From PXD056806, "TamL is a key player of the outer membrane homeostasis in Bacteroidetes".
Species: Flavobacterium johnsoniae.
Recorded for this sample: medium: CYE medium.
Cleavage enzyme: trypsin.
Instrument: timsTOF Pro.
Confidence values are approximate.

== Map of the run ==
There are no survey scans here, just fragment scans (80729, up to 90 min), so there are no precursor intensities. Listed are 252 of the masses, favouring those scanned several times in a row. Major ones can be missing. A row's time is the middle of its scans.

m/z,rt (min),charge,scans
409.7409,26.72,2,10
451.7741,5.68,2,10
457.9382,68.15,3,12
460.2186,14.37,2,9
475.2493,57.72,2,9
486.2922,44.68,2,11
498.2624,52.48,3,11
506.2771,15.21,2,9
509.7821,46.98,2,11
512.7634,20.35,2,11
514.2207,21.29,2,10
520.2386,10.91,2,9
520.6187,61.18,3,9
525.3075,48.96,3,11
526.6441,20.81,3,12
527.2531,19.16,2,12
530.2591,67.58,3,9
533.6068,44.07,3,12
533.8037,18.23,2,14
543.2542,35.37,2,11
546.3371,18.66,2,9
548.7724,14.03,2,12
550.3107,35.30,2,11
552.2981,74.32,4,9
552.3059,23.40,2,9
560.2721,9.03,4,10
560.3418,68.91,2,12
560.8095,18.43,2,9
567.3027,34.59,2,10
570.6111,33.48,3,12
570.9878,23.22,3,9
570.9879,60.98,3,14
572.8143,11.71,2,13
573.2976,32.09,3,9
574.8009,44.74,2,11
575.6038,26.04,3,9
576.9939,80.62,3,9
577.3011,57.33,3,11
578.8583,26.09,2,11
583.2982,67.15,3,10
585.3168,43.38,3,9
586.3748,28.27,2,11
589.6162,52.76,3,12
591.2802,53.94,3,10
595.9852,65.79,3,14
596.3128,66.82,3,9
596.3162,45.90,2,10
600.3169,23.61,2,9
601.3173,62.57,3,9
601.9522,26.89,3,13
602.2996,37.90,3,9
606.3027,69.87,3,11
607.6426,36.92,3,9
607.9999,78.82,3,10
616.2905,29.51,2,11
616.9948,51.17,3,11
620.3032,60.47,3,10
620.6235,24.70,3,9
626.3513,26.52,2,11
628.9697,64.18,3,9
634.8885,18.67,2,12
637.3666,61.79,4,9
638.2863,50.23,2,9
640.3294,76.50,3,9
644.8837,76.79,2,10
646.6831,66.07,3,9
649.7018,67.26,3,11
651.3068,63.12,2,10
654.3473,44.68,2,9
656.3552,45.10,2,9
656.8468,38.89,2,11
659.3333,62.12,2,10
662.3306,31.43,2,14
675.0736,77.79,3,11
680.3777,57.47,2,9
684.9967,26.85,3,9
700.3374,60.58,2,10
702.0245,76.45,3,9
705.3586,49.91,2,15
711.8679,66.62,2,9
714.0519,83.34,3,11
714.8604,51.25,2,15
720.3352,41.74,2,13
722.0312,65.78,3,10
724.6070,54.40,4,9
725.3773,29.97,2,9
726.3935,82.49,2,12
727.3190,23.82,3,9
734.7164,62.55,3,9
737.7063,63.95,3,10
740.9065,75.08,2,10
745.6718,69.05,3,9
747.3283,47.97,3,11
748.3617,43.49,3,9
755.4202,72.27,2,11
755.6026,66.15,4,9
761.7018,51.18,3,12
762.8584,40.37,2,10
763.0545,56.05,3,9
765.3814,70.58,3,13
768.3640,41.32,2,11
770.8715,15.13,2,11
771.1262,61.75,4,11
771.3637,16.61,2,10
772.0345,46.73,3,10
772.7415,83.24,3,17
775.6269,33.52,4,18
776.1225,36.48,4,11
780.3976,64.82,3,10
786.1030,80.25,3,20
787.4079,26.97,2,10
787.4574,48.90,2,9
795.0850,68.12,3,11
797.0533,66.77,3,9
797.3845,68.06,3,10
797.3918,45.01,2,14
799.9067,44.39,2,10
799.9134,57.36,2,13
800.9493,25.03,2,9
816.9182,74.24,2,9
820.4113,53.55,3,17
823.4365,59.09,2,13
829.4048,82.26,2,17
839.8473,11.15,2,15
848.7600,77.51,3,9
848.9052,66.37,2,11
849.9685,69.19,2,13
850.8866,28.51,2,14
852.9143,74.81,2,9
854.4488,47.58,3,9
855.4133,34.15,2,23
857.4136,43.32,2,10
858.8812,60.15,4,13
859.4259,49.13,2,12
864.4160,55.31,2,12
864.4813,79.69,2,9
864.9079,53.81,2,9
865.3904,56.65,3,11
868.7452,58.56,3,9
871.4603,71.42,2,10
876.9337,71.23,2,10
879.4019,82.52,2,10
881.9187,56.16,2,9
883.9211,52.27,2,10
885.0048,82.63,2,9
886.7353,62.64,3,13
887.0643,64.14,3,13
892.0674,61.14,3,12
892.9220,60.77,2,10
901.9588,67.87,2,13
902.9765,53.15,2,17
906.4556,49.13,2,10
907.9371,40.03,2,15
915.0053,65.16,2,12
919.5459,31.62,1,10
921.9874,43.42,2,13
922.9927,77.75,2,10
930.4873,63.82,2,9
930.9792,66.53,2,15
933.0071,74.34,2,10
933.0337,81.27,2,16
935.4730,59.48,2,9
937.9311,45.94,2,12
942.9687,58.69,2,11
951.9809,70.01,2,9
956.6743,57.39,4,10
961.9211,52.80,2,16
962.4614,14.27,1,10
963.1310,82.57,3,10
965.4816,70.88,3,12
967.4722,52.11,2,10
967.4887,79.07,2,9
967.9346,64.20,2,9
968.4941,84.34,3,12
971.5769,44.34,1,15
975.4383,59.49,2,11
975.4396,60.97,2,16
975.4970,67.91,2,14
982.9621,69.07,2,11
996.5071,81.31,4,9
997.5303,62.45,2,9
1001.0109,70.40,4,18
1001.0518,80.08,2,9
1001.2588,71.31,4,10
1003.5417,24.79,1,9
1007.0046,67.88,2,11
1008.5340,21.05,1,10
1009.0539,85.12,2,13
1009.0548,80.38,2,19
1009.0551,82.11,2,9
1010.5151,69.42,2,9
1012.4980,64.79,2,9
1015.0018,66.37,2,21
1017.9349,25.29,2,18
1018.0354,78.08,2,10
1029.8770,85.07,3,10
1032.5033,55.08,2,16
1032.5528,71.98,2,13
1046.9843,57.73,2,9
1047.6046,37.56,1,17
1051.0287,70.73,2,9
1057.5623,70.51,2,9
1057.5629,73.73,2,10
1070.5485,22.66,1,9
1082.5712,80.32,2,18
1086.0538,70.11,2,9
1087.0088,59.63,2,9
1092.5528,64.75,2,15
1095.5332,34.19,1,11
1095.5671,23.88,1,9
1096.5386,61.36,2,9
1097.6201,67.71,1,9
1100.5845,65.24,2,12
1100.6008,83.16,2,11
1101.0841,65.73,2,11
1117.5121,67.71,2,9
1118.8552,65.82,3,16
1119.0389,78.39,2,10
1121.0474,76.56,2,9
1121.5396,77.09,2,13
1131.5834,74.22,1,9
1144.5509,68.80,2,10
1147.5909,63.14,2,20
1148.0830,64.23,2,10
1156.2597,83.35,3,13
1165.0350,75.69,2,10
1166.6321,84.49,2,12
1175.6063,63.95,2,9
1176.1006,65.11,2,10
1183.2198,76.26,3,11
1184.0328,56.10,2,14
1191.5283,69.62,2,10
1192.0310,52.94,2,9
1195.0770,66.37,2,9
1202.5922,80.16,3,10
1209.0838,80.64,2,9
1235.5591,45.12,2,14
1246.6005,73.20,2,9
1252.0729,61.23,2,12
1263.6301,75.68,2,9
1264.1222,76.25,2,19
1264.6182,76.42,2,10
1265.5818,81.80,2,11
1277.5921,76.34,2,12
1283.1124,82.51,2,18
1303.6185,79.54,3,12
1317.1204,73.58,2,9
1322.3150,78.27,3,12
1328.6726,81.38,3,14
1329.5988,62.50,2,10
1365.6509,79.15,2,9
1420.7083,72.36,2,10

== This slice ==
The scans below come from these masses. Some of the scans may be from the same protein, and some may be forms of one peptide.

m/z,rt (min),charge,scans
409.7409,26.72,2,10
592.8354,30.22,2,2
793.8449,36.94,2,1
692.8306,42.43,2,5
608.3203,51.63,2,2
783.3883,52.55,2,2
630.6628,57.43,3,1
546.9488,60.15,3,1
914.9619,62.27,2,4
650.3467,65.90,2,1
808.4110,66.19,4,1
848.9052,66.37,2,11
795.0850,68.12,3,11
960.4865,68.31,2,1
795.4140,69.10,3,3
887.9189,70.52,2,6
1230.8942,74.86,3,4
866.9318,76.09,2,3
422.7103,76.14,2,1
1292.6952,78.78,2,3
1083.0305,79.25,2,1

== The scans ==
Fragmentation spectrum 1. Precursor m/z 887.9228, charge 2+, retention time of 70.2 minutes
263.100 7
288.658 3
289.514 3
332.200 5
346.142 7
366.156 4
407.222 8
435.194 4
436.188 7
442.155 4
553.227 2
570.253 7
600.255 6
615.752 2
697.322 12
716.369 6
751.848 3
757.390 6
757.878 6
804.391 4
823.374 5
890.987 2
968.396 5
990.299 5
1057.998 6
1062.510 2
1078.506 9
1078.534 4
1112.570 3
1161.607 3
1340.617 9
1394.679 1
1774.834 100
Peaks accounted for: 716.369 [y5], 1078.534 [y8], 263.100 [b2], 435.194 [b4], 697.322 [b6], 1394.679 [y11-17], 346.142 [b3-18]
Leading candidate: DFTAYVQFSYYDKK (0.90)
Protein: Outer membrane receptor proteins, mostly Fe transport (SAMN05444388_101690, A0A1M5H4G5)

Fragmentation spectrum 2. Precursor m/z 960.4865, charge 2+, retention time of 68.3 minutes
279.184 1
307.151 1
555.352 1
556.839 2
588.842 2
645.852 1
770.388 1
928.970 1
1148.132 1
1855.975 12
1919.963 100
Peaks accounted for: 555.352 [y5], 645.852 [y11(2+)], 1919.963 [precursor]
Leading candidate: [Gln->pyro-Glu]-QTTSAASDVFM[Oxidation]ARPILGR (0.60); another sequence or form (0.40)
Protein: Outer membrane receptor proteins, mostly Fe transport (SAMN05444388_101690, A0A1M5H4G5), if the peptide is right

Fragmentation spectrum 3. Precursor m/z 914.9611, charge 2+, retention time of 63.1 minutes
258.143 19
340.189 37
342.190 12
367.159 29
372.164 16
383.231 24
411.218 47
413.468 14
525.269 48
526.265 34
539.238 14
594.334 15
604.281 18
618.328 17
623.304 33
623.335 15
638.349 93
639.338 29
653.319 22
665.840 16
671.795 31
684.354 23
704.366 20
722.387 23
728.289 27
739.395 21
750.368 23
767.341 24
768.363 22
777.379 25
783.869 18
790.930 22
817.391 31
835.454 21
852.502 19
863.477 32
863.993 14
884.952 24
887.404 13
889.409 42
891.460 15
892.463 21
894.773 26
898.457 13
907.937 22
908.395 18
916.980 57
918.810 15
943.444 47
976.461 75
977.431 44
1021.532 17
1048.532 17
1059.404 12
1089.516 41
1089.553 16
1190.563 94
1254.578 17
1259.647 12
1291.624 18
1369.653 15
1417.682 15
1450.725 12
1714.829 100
Peaks accounted for: no ion series assigned
Leading candidate: unassigned
Some peaks fit a peptide that may have been co-isolated: IPEANITISTDAYYTR, charge 2, m/z 914.46; its peaks: 340.189 [b3], 525.269 [b5], 638.349 [b6], 739.395 [b7], 889.409 [y7], 1089.516 [y9], 1190.563 [y10], 1714.829 [y15]

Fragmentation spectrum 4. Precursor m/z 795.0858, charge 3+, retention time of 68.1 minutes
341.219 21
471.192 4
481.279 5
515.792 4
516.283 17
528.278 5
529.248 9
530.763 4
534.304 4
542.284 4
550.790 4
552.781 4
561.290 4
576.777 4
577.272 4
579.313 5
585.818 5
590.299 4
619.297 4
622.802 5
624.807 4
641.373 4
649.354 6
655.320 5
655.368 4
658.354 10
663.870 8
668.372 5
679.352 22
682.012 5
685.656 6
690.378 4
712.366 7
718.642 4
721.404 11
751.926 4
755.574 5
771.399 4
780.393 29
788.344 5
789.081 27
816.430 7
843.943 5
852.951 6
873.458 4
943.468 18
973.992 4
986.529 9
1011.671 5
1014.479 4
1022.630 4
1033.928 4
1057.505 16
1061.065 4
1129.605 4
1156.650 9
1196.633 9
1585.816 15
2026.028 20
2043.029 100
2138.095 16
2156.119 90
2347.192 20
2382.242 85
Peaks accounted for: 516.283 [y4], 679.352 [y5], 780.393 [y6], 943.468 [y7], 1057.505 [y8], 529.248 [y8(2+)], 2043.029 [y18], 2156.119 [y19], 341.219 [b3], 1156.650 [b11], 663.870 [b13(2+)], 852.951 [b16(2+)], 2026.028 [y18-17], 2138.095 [y19-18], 534.304 [b10-18(2+)], 1196.633 [b12-17], 655.368 [b13-17(2+)], 1585.816 [b15-18], 843.943 [b16-18(2+)], 789.081 [precursor-18(3+)]
Leading candidate: QVLPAYKEVGAGLNYTYNNLR (0.90)
Protein: Outer membrane receptor proteins, mostly Fe transport (SAMN05444388_101690, A0A1M5H4G5)

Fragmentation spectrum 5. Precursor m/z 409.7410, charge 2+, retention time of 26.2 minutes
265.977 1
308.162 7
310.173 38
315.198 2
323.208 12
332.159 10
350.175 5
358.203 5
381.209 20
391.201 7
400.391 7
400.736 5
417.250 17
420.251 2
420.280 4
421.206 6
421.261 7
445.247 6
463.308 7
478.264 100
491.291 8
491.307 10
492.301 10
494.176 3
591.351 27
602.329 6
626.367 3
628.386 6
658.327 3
Peaks accounted for: 310.173 [y2], 381.209 [y3], 478.264 [y4], 591.351 [y5], 323.208 [b3-18], 491.291 [b5-18], 400.736 [precursor-18(2+)], 332.159 [internal PAY], 445.247 [internal LPAY]
Leading candidate: QVLPAYK (0.98)
Protein: Outer membrane receptor proteins, mostly Fe transport (SAMN05444388_101690, A0A1M5H4G5)

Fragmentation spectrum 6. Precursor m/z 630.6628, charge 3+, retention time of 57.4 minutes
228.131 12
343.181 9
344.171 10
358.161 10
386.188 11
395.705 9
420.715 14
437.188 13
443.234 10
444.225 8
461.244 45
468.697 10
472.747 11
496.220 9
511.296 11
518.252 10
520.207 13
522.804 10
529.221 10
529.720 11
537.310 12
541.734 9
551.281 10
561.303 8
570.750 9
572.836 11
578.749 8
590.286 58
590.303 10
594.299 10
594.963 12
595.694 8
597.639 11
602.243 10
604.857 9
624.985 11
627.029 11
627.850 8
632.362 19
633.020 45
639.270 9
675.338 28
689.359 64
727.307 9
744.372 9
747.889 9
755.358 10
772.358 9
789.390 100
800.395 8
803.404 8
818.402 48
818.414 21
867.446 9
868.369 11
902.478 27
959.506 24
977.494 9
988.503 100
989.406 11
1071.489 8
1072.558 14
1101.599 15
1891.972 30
Peaks accounted for: 461.244 [y4], 590.286 [y5], 689.359 [y6], 818.402 [y7], 988.503 [y9], 1101.599 [y10], 561.303 [b5], 675.338 [b6], 789.390 [b7], 902.478 [b8], 959.506 [b9], 1072.558 [b10], 443.234 [y4-18], 800.395 [y7-18], 444.225 [b4-18], 772.358 [b7-17], 386.188 [b7-18(2+)], 624.985 [precursor-17(3+)], 358.161 [internal EVE]
Leading candidate: KFADVNNIGLEVETNAR (0.99)
Protein: Outer membrane receptor proteins, mostly Fe transport (SAMN05444388_101690, A0A1M5H4G5)

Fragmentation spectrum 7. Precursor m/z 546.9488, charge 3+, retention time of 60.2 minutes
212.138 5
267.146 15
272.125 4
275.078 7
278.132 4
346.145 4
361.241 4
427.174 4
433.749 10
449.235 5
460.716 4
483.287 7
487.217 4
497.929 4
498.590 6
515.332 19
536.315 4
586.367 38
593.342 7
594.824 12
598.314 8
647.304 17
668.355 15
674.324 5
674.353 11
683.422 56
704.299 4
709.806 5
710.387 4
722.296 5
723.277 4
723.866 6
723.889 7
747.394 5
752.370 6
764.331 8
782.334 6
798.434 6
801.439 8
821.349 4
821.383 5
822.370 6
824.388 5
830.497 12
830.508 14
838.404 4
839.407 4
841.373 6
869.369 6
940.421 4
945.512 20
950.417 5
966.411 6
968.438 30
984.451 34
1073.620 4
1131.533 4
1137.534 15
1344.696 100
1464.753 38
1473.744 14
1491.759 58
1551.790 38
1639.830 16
Peaks accounted for: 361.241 [y3], 801.439 [y7], 1344.696 [y11], 1491.759 [y12], 497.929 [y12(3+)], 838.404 [b6], 1473.744 [y12-18], 821.383 [b6-17], 267.146 [a2], 427.174 [a3], 839.407 [b6+i]
Leading candidate: FFC[Carbamidomethyl]NLRPEVDITK (0.90)
Protein: Outer membrane receptor proteins, mostly Fe transport (SAMN05444388_101690, A0A1M5H4G5)

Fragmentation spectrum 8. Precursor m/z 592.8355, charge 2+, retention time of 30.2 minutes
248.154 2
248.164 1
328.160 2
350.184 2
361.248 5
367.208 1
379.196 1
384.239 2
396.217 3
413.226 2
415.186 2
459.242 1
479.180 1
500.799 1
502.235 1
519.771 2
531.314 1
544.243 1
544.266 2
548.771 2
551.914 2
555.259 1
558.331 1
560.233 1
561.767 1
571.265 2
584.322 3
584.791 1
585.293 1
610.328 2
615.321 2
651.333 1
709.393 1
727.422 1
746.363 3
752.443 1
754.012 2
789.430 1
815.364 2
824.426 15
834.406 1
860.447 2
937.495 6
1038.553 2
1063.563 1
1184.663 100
Peaks accounted for: 248.164 [y2], 361.248 [y3], 384.239 [b3], 610.328 [b5], 709.393 [b6], 824.426 [b7], 937.495 [b8], 1038.553 [b9], 459.242 [y4-17], 367.208 [b3-17], 584.322 [precursor-17(2+)], 1184.663 [precursor]
Leading candidate: NLRPEVDITK (0.99)
Protein: Outer membrane receptor proteins, mostly Fe transport (SAMN05444388_101690, A0A1M5H4G5)

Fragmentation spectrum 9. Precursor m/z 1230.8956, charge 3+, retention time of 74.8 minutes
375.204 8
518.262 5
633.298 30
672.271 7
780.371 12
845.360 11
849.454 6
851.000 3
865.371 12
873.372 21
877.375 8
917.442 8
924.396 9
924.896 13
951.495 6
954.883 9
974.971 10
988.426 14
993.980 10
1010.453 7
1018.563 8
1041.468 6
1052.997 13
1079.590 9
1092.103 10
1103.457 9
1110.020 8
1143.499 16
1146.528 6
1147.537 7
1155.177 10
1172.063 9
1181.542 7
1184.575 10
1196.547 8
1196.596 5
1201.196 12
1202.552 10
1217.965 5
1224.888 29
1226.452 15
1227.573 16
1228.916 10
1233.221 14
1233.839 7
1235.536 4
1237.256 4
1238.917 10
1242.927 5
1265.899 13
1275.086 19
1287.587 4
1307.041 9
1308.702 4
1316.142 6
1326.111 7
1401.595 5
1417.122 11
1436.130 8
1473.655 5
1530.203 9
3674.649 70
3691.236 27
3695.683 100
Peaks accounted for: 518.262 [y5], 633.298 [y6], 780.371 [y7], 1143.499 [y10], 873.372 [y17(2+)], 1155.177 [y31(3+)], 375.204 [b3], 951.495 [b8], 1079.590 [b9], 1202.552 [b21(2+)], 877.375 [y8-18], 988.426 [y19-18(2+)], 1103.457 [y21-17(2+)], 1224.888 [precursor-18(3+)]
Leading candidate: LNFTFTVQKPEYDNFTGTNADGSTFDFN[Deamidated]GNTAR (0.85); another sequence or form (0.15)
Protein: Outer membrane receptor proteins, mostly Fe transport (SAMN05444388_101690, A0A1M5H4G5)

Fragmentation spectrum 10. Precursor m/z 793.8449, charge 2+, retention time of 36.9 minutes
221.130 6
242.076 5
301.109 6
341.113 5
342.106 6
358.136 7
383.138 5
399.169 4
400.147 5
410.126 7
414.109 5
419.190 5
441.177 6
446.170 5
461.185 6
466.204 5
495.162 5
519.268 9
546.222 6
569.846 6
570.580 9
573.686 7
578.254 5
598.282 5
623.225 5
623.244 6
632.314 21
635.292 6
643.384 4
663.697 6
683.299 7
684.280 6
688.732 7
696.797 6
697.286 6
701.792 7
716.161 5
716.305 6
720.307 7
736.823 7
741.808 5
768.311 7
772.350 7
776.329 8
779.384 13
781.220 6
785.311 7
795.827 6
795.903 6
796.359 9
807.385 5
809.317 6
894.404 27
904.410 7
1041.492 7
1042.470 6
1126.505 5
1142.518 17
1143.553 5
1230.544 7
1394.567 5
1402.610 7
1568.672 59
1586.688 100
Peaks accounted for: 632.314 [y6], 779.384 [y7], 894.404 [y8], 1041.492 [y9], 1142.518 [y10], 736.823 [y14(2+)], 301.109 [b3], 358.136 [b4], 546.222 [b6], 341.113 [b4-17], 1394.567 [b14-18], 1586.688 [precursor]
Leading candidate: NADGSTFDFNGNTAR (0.99)
Protein: Outer membrane receptor proteins, mostly Fe transport (SAMN05444388_101690, A0A1M5H4G5)

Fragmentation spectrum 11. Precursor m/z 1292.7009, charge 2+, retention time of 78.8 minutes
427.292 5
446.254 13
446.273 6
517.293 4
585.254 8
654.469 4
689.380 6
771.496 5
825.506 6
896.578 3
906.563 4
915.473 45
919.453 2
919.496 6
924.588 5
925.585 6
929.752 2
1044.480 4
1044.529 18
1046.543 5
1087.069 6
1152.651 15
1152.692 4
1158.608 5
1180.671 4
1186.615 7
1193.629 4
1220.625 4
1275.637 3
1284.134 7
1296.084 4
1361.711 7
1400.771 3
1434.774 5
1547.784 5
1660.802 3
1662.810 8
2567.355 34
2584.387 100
Peaks accounted for: 446.254 [y4], 517.293 [y5], 689.380 [y7], 915.473 [y9], 1044.529 [y10], 1361.711 [y13], 1660.802 [y16], 1186.615 [y23(2+)], 825.506 [b8], 924.588 [b9], 1152.651 [b11], 906.563 [b9-18], 896.578 [a9], 2584.387 [precursor]
Leading candidate: VIILLTDGVNNAGFIEPETAADIAK (0.90)
Protein: Ca-activated chloride channel family protein (SAMN05444388_10996, A0A1M5S2A4)

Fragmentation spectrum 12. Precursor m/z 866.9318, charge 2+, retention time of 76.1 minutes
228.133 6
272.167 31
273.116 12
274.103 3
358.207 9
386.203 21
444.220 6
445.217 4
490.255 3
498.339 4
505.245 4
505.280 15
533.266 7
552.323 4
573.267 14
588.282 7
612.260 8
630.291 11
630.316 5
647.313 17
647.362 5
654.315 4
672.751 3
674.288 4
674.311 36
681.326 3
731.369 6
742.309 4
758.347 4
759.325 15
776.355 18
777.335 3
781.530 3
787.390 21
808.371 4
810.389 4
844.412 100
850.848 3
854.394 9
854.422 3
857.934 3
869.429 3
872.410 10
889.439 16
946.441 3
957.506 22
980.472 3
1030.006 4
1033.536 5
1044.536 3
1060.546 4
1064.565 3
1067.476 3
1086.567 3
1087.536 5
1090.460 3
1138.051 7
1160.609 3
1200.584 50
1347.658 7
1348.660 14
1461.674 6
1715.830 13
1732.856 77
Peaks accounted for: 272.167 [y2], 444.220 [y4], 573.267 [y5], 674.311 [y6], 787.390 [y7], 844.412 [y8], 957.506 [y9], 1200.584 [y11], 1347.658 [y12], 273.116 [b3], 386.203 [b4], 533.266 [b5], 647.313 [b6], 776.355 [b7], 889.439 [b8], 1160.609 [b11], 1461.674 [b14], 630.291 [b6-17], 758.347 [b7-18], 759.325 [b7-17], 872.410 [b8-17], 358.207 [a4], 505.280 [a5], 857.934 [precursor-18(2+)], 1732.856 [precursor], 228.133 [internal NL]
Leading candidate: ASNLFNEIGLTEGDPR (0.99)
Protein: Outer membrane receptor proteins, mostly Fe transport (SAMN05444388_101690, A0A1M5H4G5)

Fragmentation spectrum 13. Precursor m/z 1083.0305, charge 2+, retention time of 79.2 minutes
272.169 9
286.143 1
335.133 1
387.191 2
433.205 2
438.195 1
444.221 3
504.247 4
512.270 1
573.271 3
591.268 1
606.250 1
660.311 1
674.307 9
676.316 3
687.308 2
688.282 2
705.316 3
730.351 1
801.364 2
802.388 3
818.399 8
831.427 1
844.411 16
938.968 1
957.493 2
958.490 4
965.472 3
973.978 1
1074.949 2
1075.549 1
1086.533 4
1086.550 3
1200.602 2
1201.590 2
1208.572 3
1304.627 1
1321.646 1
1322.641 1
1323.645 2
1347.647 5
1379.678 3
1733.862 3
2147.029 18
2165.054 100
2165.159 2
Compared with scan 12, this peptide measures about 432.20 Da heavier. Shared peaks include scan 12's y2, y4, y5, y6, y8, y9, y11 and y12. Moved by the same mass: that scan's b3 to 705.316 (b7 here), b4 to 818.399 (b8 here), b5 to 965.472 (b9 here), b7 to 1208.572 (b11 here), b8 to 1321.646 (b12 here).
Peaks accounted for: 272.169 [y2], 387.191 [y3], 444.221 [y4], 573.271 [y5], 674.307 [y6], 844.411 [y8], 957.493 [y9], 1086.550 [y10], 1200.602 [y11], 1347.647 [y12], 831.427 [y15(2+)], 973.978 [y18(2+)], 433.205 [b4], 504.247 [b5], 591.268 [b6], 705.316 [b7], 818.399 [b8], 965.472 [b9], 1208.572 [b11], 1321.646 [b12], 687.308 [b7-18], 688.282 [b7-17], 801.364 [b8-17], 1304.627 [b12-17], 2165.054 [precursor], 1322.641 [b12+i], 1323.645 [b12+2i]
Leading candidate: FAVDASNLFNEIGLTEGDPR (0.99)
Protein: Outer membrane receptor proteins, mostly Fe transport (SAMN05444388_101690, A0A1M5H4G5)

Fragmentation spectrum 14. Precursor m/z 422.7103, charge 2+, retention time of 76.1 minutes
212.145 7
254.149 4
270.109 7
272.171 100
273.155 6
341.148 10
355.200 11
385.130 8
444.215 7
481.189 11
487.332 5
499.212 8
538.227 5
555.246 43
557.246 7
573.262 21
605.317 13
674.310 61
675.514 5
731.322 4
Relative to scan 12, this peptide measures about 888.44 Da lighter. Recurring here: scan 12's y2, y4 and y6.
Peaks accounted for: 272.171 [y2], 444.215 [y4], 674.310 [y6], 573.262 [b6], 254.149 [b3-18], 555.246 [b6-18], 270.109 [internal GDP]
Leading candidate: GLTEGDPR (0.65); another sequence or form (0.35)
Protein: Outer membrane receptor proteins, mostly Fe transport (SAMN05444388_101690, A0A1M5H4G5), if the peptide is right

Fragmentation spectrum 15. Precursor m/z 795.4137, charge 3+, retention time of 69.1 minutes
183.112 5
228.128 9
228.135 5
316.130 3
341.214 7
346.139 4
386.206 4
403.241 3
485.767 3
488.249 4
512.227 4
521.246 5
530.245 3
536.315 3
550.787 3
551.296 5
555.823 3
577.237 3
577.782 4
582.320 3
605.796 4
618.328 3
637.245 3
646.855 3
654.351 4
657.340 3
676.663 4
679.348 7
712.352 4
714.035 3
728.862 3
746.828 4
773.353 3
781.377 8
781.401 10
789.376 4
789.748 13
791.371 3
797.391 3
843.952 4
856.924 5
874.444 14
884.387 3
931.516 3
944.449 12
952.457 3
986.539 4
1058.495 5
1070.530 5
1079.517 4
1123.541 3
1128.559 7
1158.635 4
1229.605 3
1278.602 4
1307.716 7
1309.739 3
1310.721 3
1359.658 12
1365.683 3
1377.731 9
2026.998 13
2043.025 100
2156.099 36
Peaks accounted for: no ion series assigned
Leading candidate: unassigned

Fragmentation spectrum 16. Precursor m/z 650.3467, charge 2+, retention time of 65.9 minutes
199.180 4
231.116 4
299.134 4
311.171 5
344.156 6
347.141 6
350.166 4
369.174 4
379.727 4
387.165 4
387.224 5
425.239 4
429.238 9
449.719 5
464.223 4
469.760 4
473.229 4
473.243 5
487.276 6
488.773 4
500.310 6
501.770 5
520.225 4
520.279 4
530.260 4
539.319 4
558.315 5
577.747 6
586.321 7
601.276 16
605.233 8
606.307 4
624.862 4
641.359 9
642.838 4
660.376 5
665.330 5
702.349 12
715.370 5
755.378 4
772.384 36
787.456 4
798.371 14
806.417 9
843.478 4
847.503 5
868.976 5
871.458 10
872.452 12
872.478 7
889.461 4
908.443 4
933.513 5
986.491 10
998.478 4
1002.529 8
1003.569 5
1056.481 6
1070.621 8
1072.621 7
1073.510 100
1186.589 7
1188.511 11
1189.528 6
Peaks accounted for: 473.243 [y3], 586.321 [y4], 772.384 [y6], 871.458 [y7], 986.491 [y8], 1073.510 [y9], 1186.589 [y10], 429.238 [b4], 1056.481 [y9-17], 199.180 [a2]
Leading candidate: LLSDVADLYYK (0.99)
Protein: Efflux transporter, outer membrane factor (OMF) lipoprotein, NodT family (SAMN05444388_104346, A0A1M5MXX9)

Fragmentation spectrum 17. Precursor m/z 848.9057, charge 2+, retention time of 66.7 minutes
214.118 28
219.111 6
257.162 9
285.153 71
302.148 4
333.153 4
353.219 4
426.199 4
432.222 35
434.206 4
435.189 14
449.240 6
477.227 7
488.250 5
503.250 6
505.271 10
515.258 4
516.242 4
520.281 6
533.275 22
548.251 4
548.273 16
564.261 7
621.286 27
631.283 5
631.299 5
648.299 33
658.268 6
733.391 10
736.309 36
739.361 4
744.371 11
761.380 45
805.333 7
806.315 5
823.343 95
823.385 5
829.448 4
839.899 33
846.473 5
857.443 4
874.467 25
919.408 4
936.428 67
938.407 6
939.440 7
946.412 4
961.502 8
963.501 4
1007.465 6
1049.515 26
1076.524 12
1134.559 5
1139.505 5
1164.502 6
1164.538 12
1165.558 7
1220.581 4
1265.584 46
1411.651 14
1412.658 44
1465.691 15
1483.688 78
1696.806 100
Peaks accounted for: 477.227 [y4], 564.261 [y5], 621.286 [y6], 736.309 [y7], 823.343 [y8], 936.428 [y9], 1049.515 [y10], 1164.538 [y11], 1265.584 [y12], 1412.658 [y13], 1483.688 [y14], 214.118 [b2], 285.153 [b3], 432.222 [b4], 533.275 [b5], 648.299 [b6], 761.380 [b7], 874.467 [b8], 961.502 [b9], 1076.524 [b10], 1220.581 [b12], 805.333 [y8-18], 806.315 [y8-17], 919.408 [y9-17], 1465.691 [y14-18], 515.258 [b5-18], 516.242 [b5-17], 857.443 [b8-17], 257.162 [a3], 733.391 [a7], 846.473 [a8], 839.899 [precursor-18(2+)], 1696.806 [precursor], 219.111 [internal AF], 435.189 [internal AFTD]
Leading candidate: NVAFTDILSDGSSENK (0.99)
Protein: Outer membrane receptor proteins, mostly Fe transport (SAMN05444388_101690, A0A1M5H4G5)

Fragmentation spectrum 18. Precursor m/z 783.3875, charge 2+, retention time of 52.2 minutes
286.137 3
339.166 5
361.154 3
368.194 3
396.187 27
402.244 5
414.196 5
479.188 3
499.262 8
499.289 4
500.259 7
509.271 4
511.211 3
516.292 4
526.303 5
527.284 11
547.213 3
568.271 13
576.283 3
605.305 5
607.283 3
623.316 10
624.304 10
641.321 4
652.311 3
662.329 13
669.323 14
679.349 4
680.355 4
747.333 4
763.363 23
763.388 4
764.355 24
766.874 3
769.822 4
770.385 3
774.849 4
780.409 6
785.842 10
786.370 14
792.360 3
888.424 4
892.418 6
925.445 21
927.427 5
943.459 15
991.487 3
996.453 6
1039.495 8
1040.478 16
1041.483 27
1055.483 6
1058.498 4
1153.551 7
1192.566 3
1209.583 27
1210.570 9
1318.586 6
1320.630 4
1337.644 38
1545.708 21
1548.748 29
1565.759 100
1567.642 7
Peaks accounted for: 402.244 [y3], 516.292 [y4], 679.349 [y5], 925.445 [y7], 1039.495 [y8], 1209.583 [y10], 605.305 [y10(2+)], 1337.644 [y12], 669.323 [y12(2+)], 286.137 [b3], 414.196 [b5], 527.284 [b6], 641.321 [b7], 499.262 [y4-17], 662.329 [y5-17], 568.271 [y9-17(2+)], 1192.566 [y10-17], 1320.630 [y12-17], 339.166 [b4-18], 396.187 [b5-18], 509.271 [b6-18], 623.316 [b7-18], 624.304 [b7-17], 786.370 [b8-18], 1565.759 [precursor]
Leading candidate: EVGAGLNYT[Dehydrated]YNNLR (0.70); another sequence or form (0.30)
Protein: Outer membrane receptor proteins, mostly Fe transport (SAMN05444388_101690, A0A1M5H4G5), if the peptide is right

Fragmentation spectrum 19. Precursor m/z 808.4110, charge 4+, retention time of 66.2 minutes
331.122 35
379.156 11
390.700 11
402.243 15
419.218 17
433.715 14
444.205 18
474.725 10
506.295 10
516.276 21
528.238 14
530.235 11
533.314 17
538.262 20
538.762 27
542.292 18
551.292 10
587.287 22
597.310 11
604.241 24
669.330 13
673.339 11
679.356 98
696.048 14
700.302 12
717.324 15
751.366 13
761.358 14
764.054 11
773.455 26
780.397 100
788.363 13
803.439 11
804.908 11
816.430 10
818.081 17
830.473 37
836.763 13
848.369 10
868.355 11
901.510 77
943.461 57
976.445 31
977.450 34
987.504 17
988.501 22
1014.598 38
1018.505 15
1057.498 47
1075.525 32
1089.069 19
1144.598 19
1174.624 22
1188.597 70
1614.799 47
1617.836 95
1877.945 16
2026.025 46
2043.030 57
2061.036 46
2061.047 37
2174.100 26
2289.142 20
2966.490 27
Relative to scan 4, the neutral mass is about 847.38 Da heavier. The peaks in common include that scan's y5, y6, y7, y8 and y18. Shifted by that mass: scan 4's b3 to 1188.597 (b10 here).
Peaks accounted for: 402.243 [y3], 679.356 [y5], 780.397 [y6], 390.700 [y6(2+)], 943.461 [y7], 1057.498 [y8], 2043.030 [y18], 976.445 [b8], 1075.525 [b9], 538.262 [b9(2+)], 1188.597 [b10], 2061.036 [b19], 2174.100 [b20], 1144.598 [b21(2+)], 669.330 [y12-18(2+)], 2026.025 [y18-17], 751.366 [b13-18(2+)], 538.762 [b9(2+)+i], 977.450 [b8+i]
Leading candidate: FTNQDNKQVLPAYKEVGAGLNYTYNNLR (0.90)
Protein: Outer membrane receptor proteins, mostly Fe transport (SAMN05444388_101690, A0A1M5H4G5)

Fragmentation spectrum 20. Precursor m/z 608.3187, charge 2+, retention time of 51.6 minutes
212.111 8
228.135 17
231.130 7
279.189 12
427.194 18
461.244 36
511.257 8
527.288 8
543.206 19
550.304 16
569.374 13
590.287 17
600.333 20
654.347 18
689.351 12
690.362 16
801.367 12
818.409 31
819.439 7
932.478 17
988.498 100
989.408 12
Compared with scan 6, the neutral mass is about 674.34 Da lighter. Recurring here: that scan's y4, y5, y6, y7 and y9. Shifted by that mass: that scan's b8 to 228.135 (b2 here).
Peaks accounted for: 461.244 [y4], 590.287 [y5], 689.351 [y6], 818.409 [y7], 988.498 [y9], 228.135 [b2], 527.288 [b5], 801.367 [y7-17]
Leading candidate: NIGLEVETNAR (0.99)
Protein: Outer membrane receptor proteins, mostly Fe transport (SAMN05444388_101690, A0A1M5H4G5)

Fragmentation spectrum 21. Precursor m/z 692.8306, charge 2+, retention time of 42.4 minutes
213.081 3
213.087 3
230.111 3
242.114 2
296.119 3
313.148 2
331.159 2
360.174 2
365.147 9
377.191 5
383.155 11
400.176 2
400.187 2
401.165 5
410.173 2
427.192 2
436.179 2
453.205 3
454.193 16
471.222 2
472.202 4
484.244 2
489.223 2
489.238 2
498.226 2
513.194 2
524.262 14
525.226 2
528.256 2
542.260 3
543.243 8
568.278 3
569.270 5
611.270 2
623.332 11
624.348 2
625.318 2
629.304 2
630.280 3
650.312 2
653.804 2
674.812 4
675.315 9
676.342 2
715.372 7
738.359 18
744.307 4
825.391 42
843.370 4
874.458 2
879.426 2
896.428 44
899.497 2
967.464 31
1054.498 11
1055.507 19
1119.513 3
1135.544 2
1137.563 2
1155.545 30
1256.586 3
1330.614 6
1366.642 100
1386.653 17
Peaks accounted for: 377.191 [y3], 524.262 [y4], 623.332 [y5], 738.359 [y6], 825.391 [y7], 896.428 [y8], 967.464 [y9], 484.244 [y9(2+)], 1054.498 [y10], 1155.545 [y11], 1256.586 [y12], 230.111 [b2], 331.159 [b3], 489.223 [b5], 360.174 [y3-17], 569.270 [y11-18(2+)], 213.087 [b2-17], 313.148 [b3-18], 400.187 [b4-18], 401.165 [b4-17], 471.222 [b5-18], 472.202 [b5-17], 542.260 [b6-18], 543.243 [b6-17], 630.280 [b7-17], 744.307 [b8-18], 843.370 [b9-18]
Leading candidate: QTTSAASDVFMAR (0.99)
Protein: Outer membrane receptor proteins, mostly Fe transport (SAMN05444388_101690, A0A1M5H4G5)

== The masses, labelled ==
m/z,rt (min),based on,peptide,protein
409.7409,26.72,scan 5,QVLPAYK,"Outer membrane receptor proteins, mostly Fe transport (A0A1M5H4G5)"
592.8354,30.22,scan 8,NLRPEVDITK,"Outer membrane receptor proteins, mostly Fe transport (A0A1M5H4G5)"
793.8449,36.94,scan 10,NADGSTFDFNGNTAR,"Outer membrane receptor proteins, mostly Fe transport (A0A1M5H4G5)"
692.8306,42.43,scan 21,QTTSAASDVFMAR,"Outer membrane receptor proteins, mostly Fe transport (A0A1M5H4G5)"
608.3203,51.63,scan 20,NIGLEVETNAR,"Outer membrane receptor proteins, mostly Fe transport (A0A1M5H4G5)"
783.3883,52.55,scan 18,EVGAGLNYT[Dehydrated]YNNLR (uncertain),"Outer membrane receptor proteins, mostly Fe transport (A0A1M5H4G5), if the peptide is right"
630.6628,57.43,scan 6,KFADVNNIGLEVETNAR,"Outer membrane receptor proteins, mostly Fe transport (A0A1M5H4G5)"
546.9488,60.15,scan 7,FFC[Carbamidomethyl]NLRPEVDITK,"Outer membrane receptor proteins, mostly Fe transport (A0A1M5H4G5)"
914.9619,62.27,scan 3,no label,-
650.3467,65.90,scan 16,LLSDVADLYYK,"Efflux transporter, outer membrane factor (OMF) lipoprotein, NodT family (A0A1M5MXX9)"
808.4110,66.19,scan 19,FTNQDNKQVLPAYKEVGAGLNYTYNNLR,"Outer membrane receptor proteins, mostly Fe transport (A0A1M5H4G5)"
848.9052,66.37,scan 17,NVAFTDILSDGSSENK,"Outer membrane receptor proteins, mostly Fe transport (A0A1M5H4G5)"
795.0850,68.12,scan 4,QVLPAYKEVGAGLNYTYNNLR,"Outer membrane receptor proteins, mostly Fe transport (A0A1M5H4G5)"
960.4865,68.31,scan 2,[Gln->pyro-Glu]-QTTSAASDVFM[Oxidation]ARPILGR (uncertain),"Outer membrane receptor proteins, mostly Fe transport (A0A1M5H4G5), if the peptide is right"
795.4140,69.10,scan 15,no label,-
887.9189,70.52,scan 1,DFTAYVQFSYYDKK,"Outer membrane receptor proteins, mostly Fe transport (A0A1M5H4G5)"
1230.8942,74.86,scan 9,LNFTFTVQKPEYDNFTGTNADGSTFDFN[Deamidated]GNTAR,"Outer membrane receptor proteins, mostly Fe transport (A0A1M5H4G5)"
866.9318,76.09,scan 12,ASNLFNEIGLTEGDPR,"Outer membrane receptor proteins, mostly Fe transport (A0A1M5H4G5)"
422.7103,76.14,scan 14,GLTEGDPR (uncertain),"Outer membrane receptor proteins, mostly Fe transport (A0A1M5H4G5), if the peptide is right"
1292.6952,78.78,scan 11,VIILLTDGVNNAGFIEPETAADIAK,Ca-activated chloride channel family protein (A0A1M5S2A4)
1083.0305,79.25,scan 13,FAVDASNLFNEIGLTEGDPR,"Outer membrane receptor proteins, mostly Fe transport (A0A1M5H4G5)"

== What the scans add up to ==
- Scans 1, 4, 5, 6, 7, 8, 9, 10, 12, 13, 17, 19, 20 and 21: 14 peptides of Outer membrane receptor proteins, mostly Fe transport (SAMN05444388_101690, A0A1M5H4G5). These scans cover residues 703-734, 740-772 and 777-864 of its 879 residues. Scans 2, 14 and 18 may belong here too.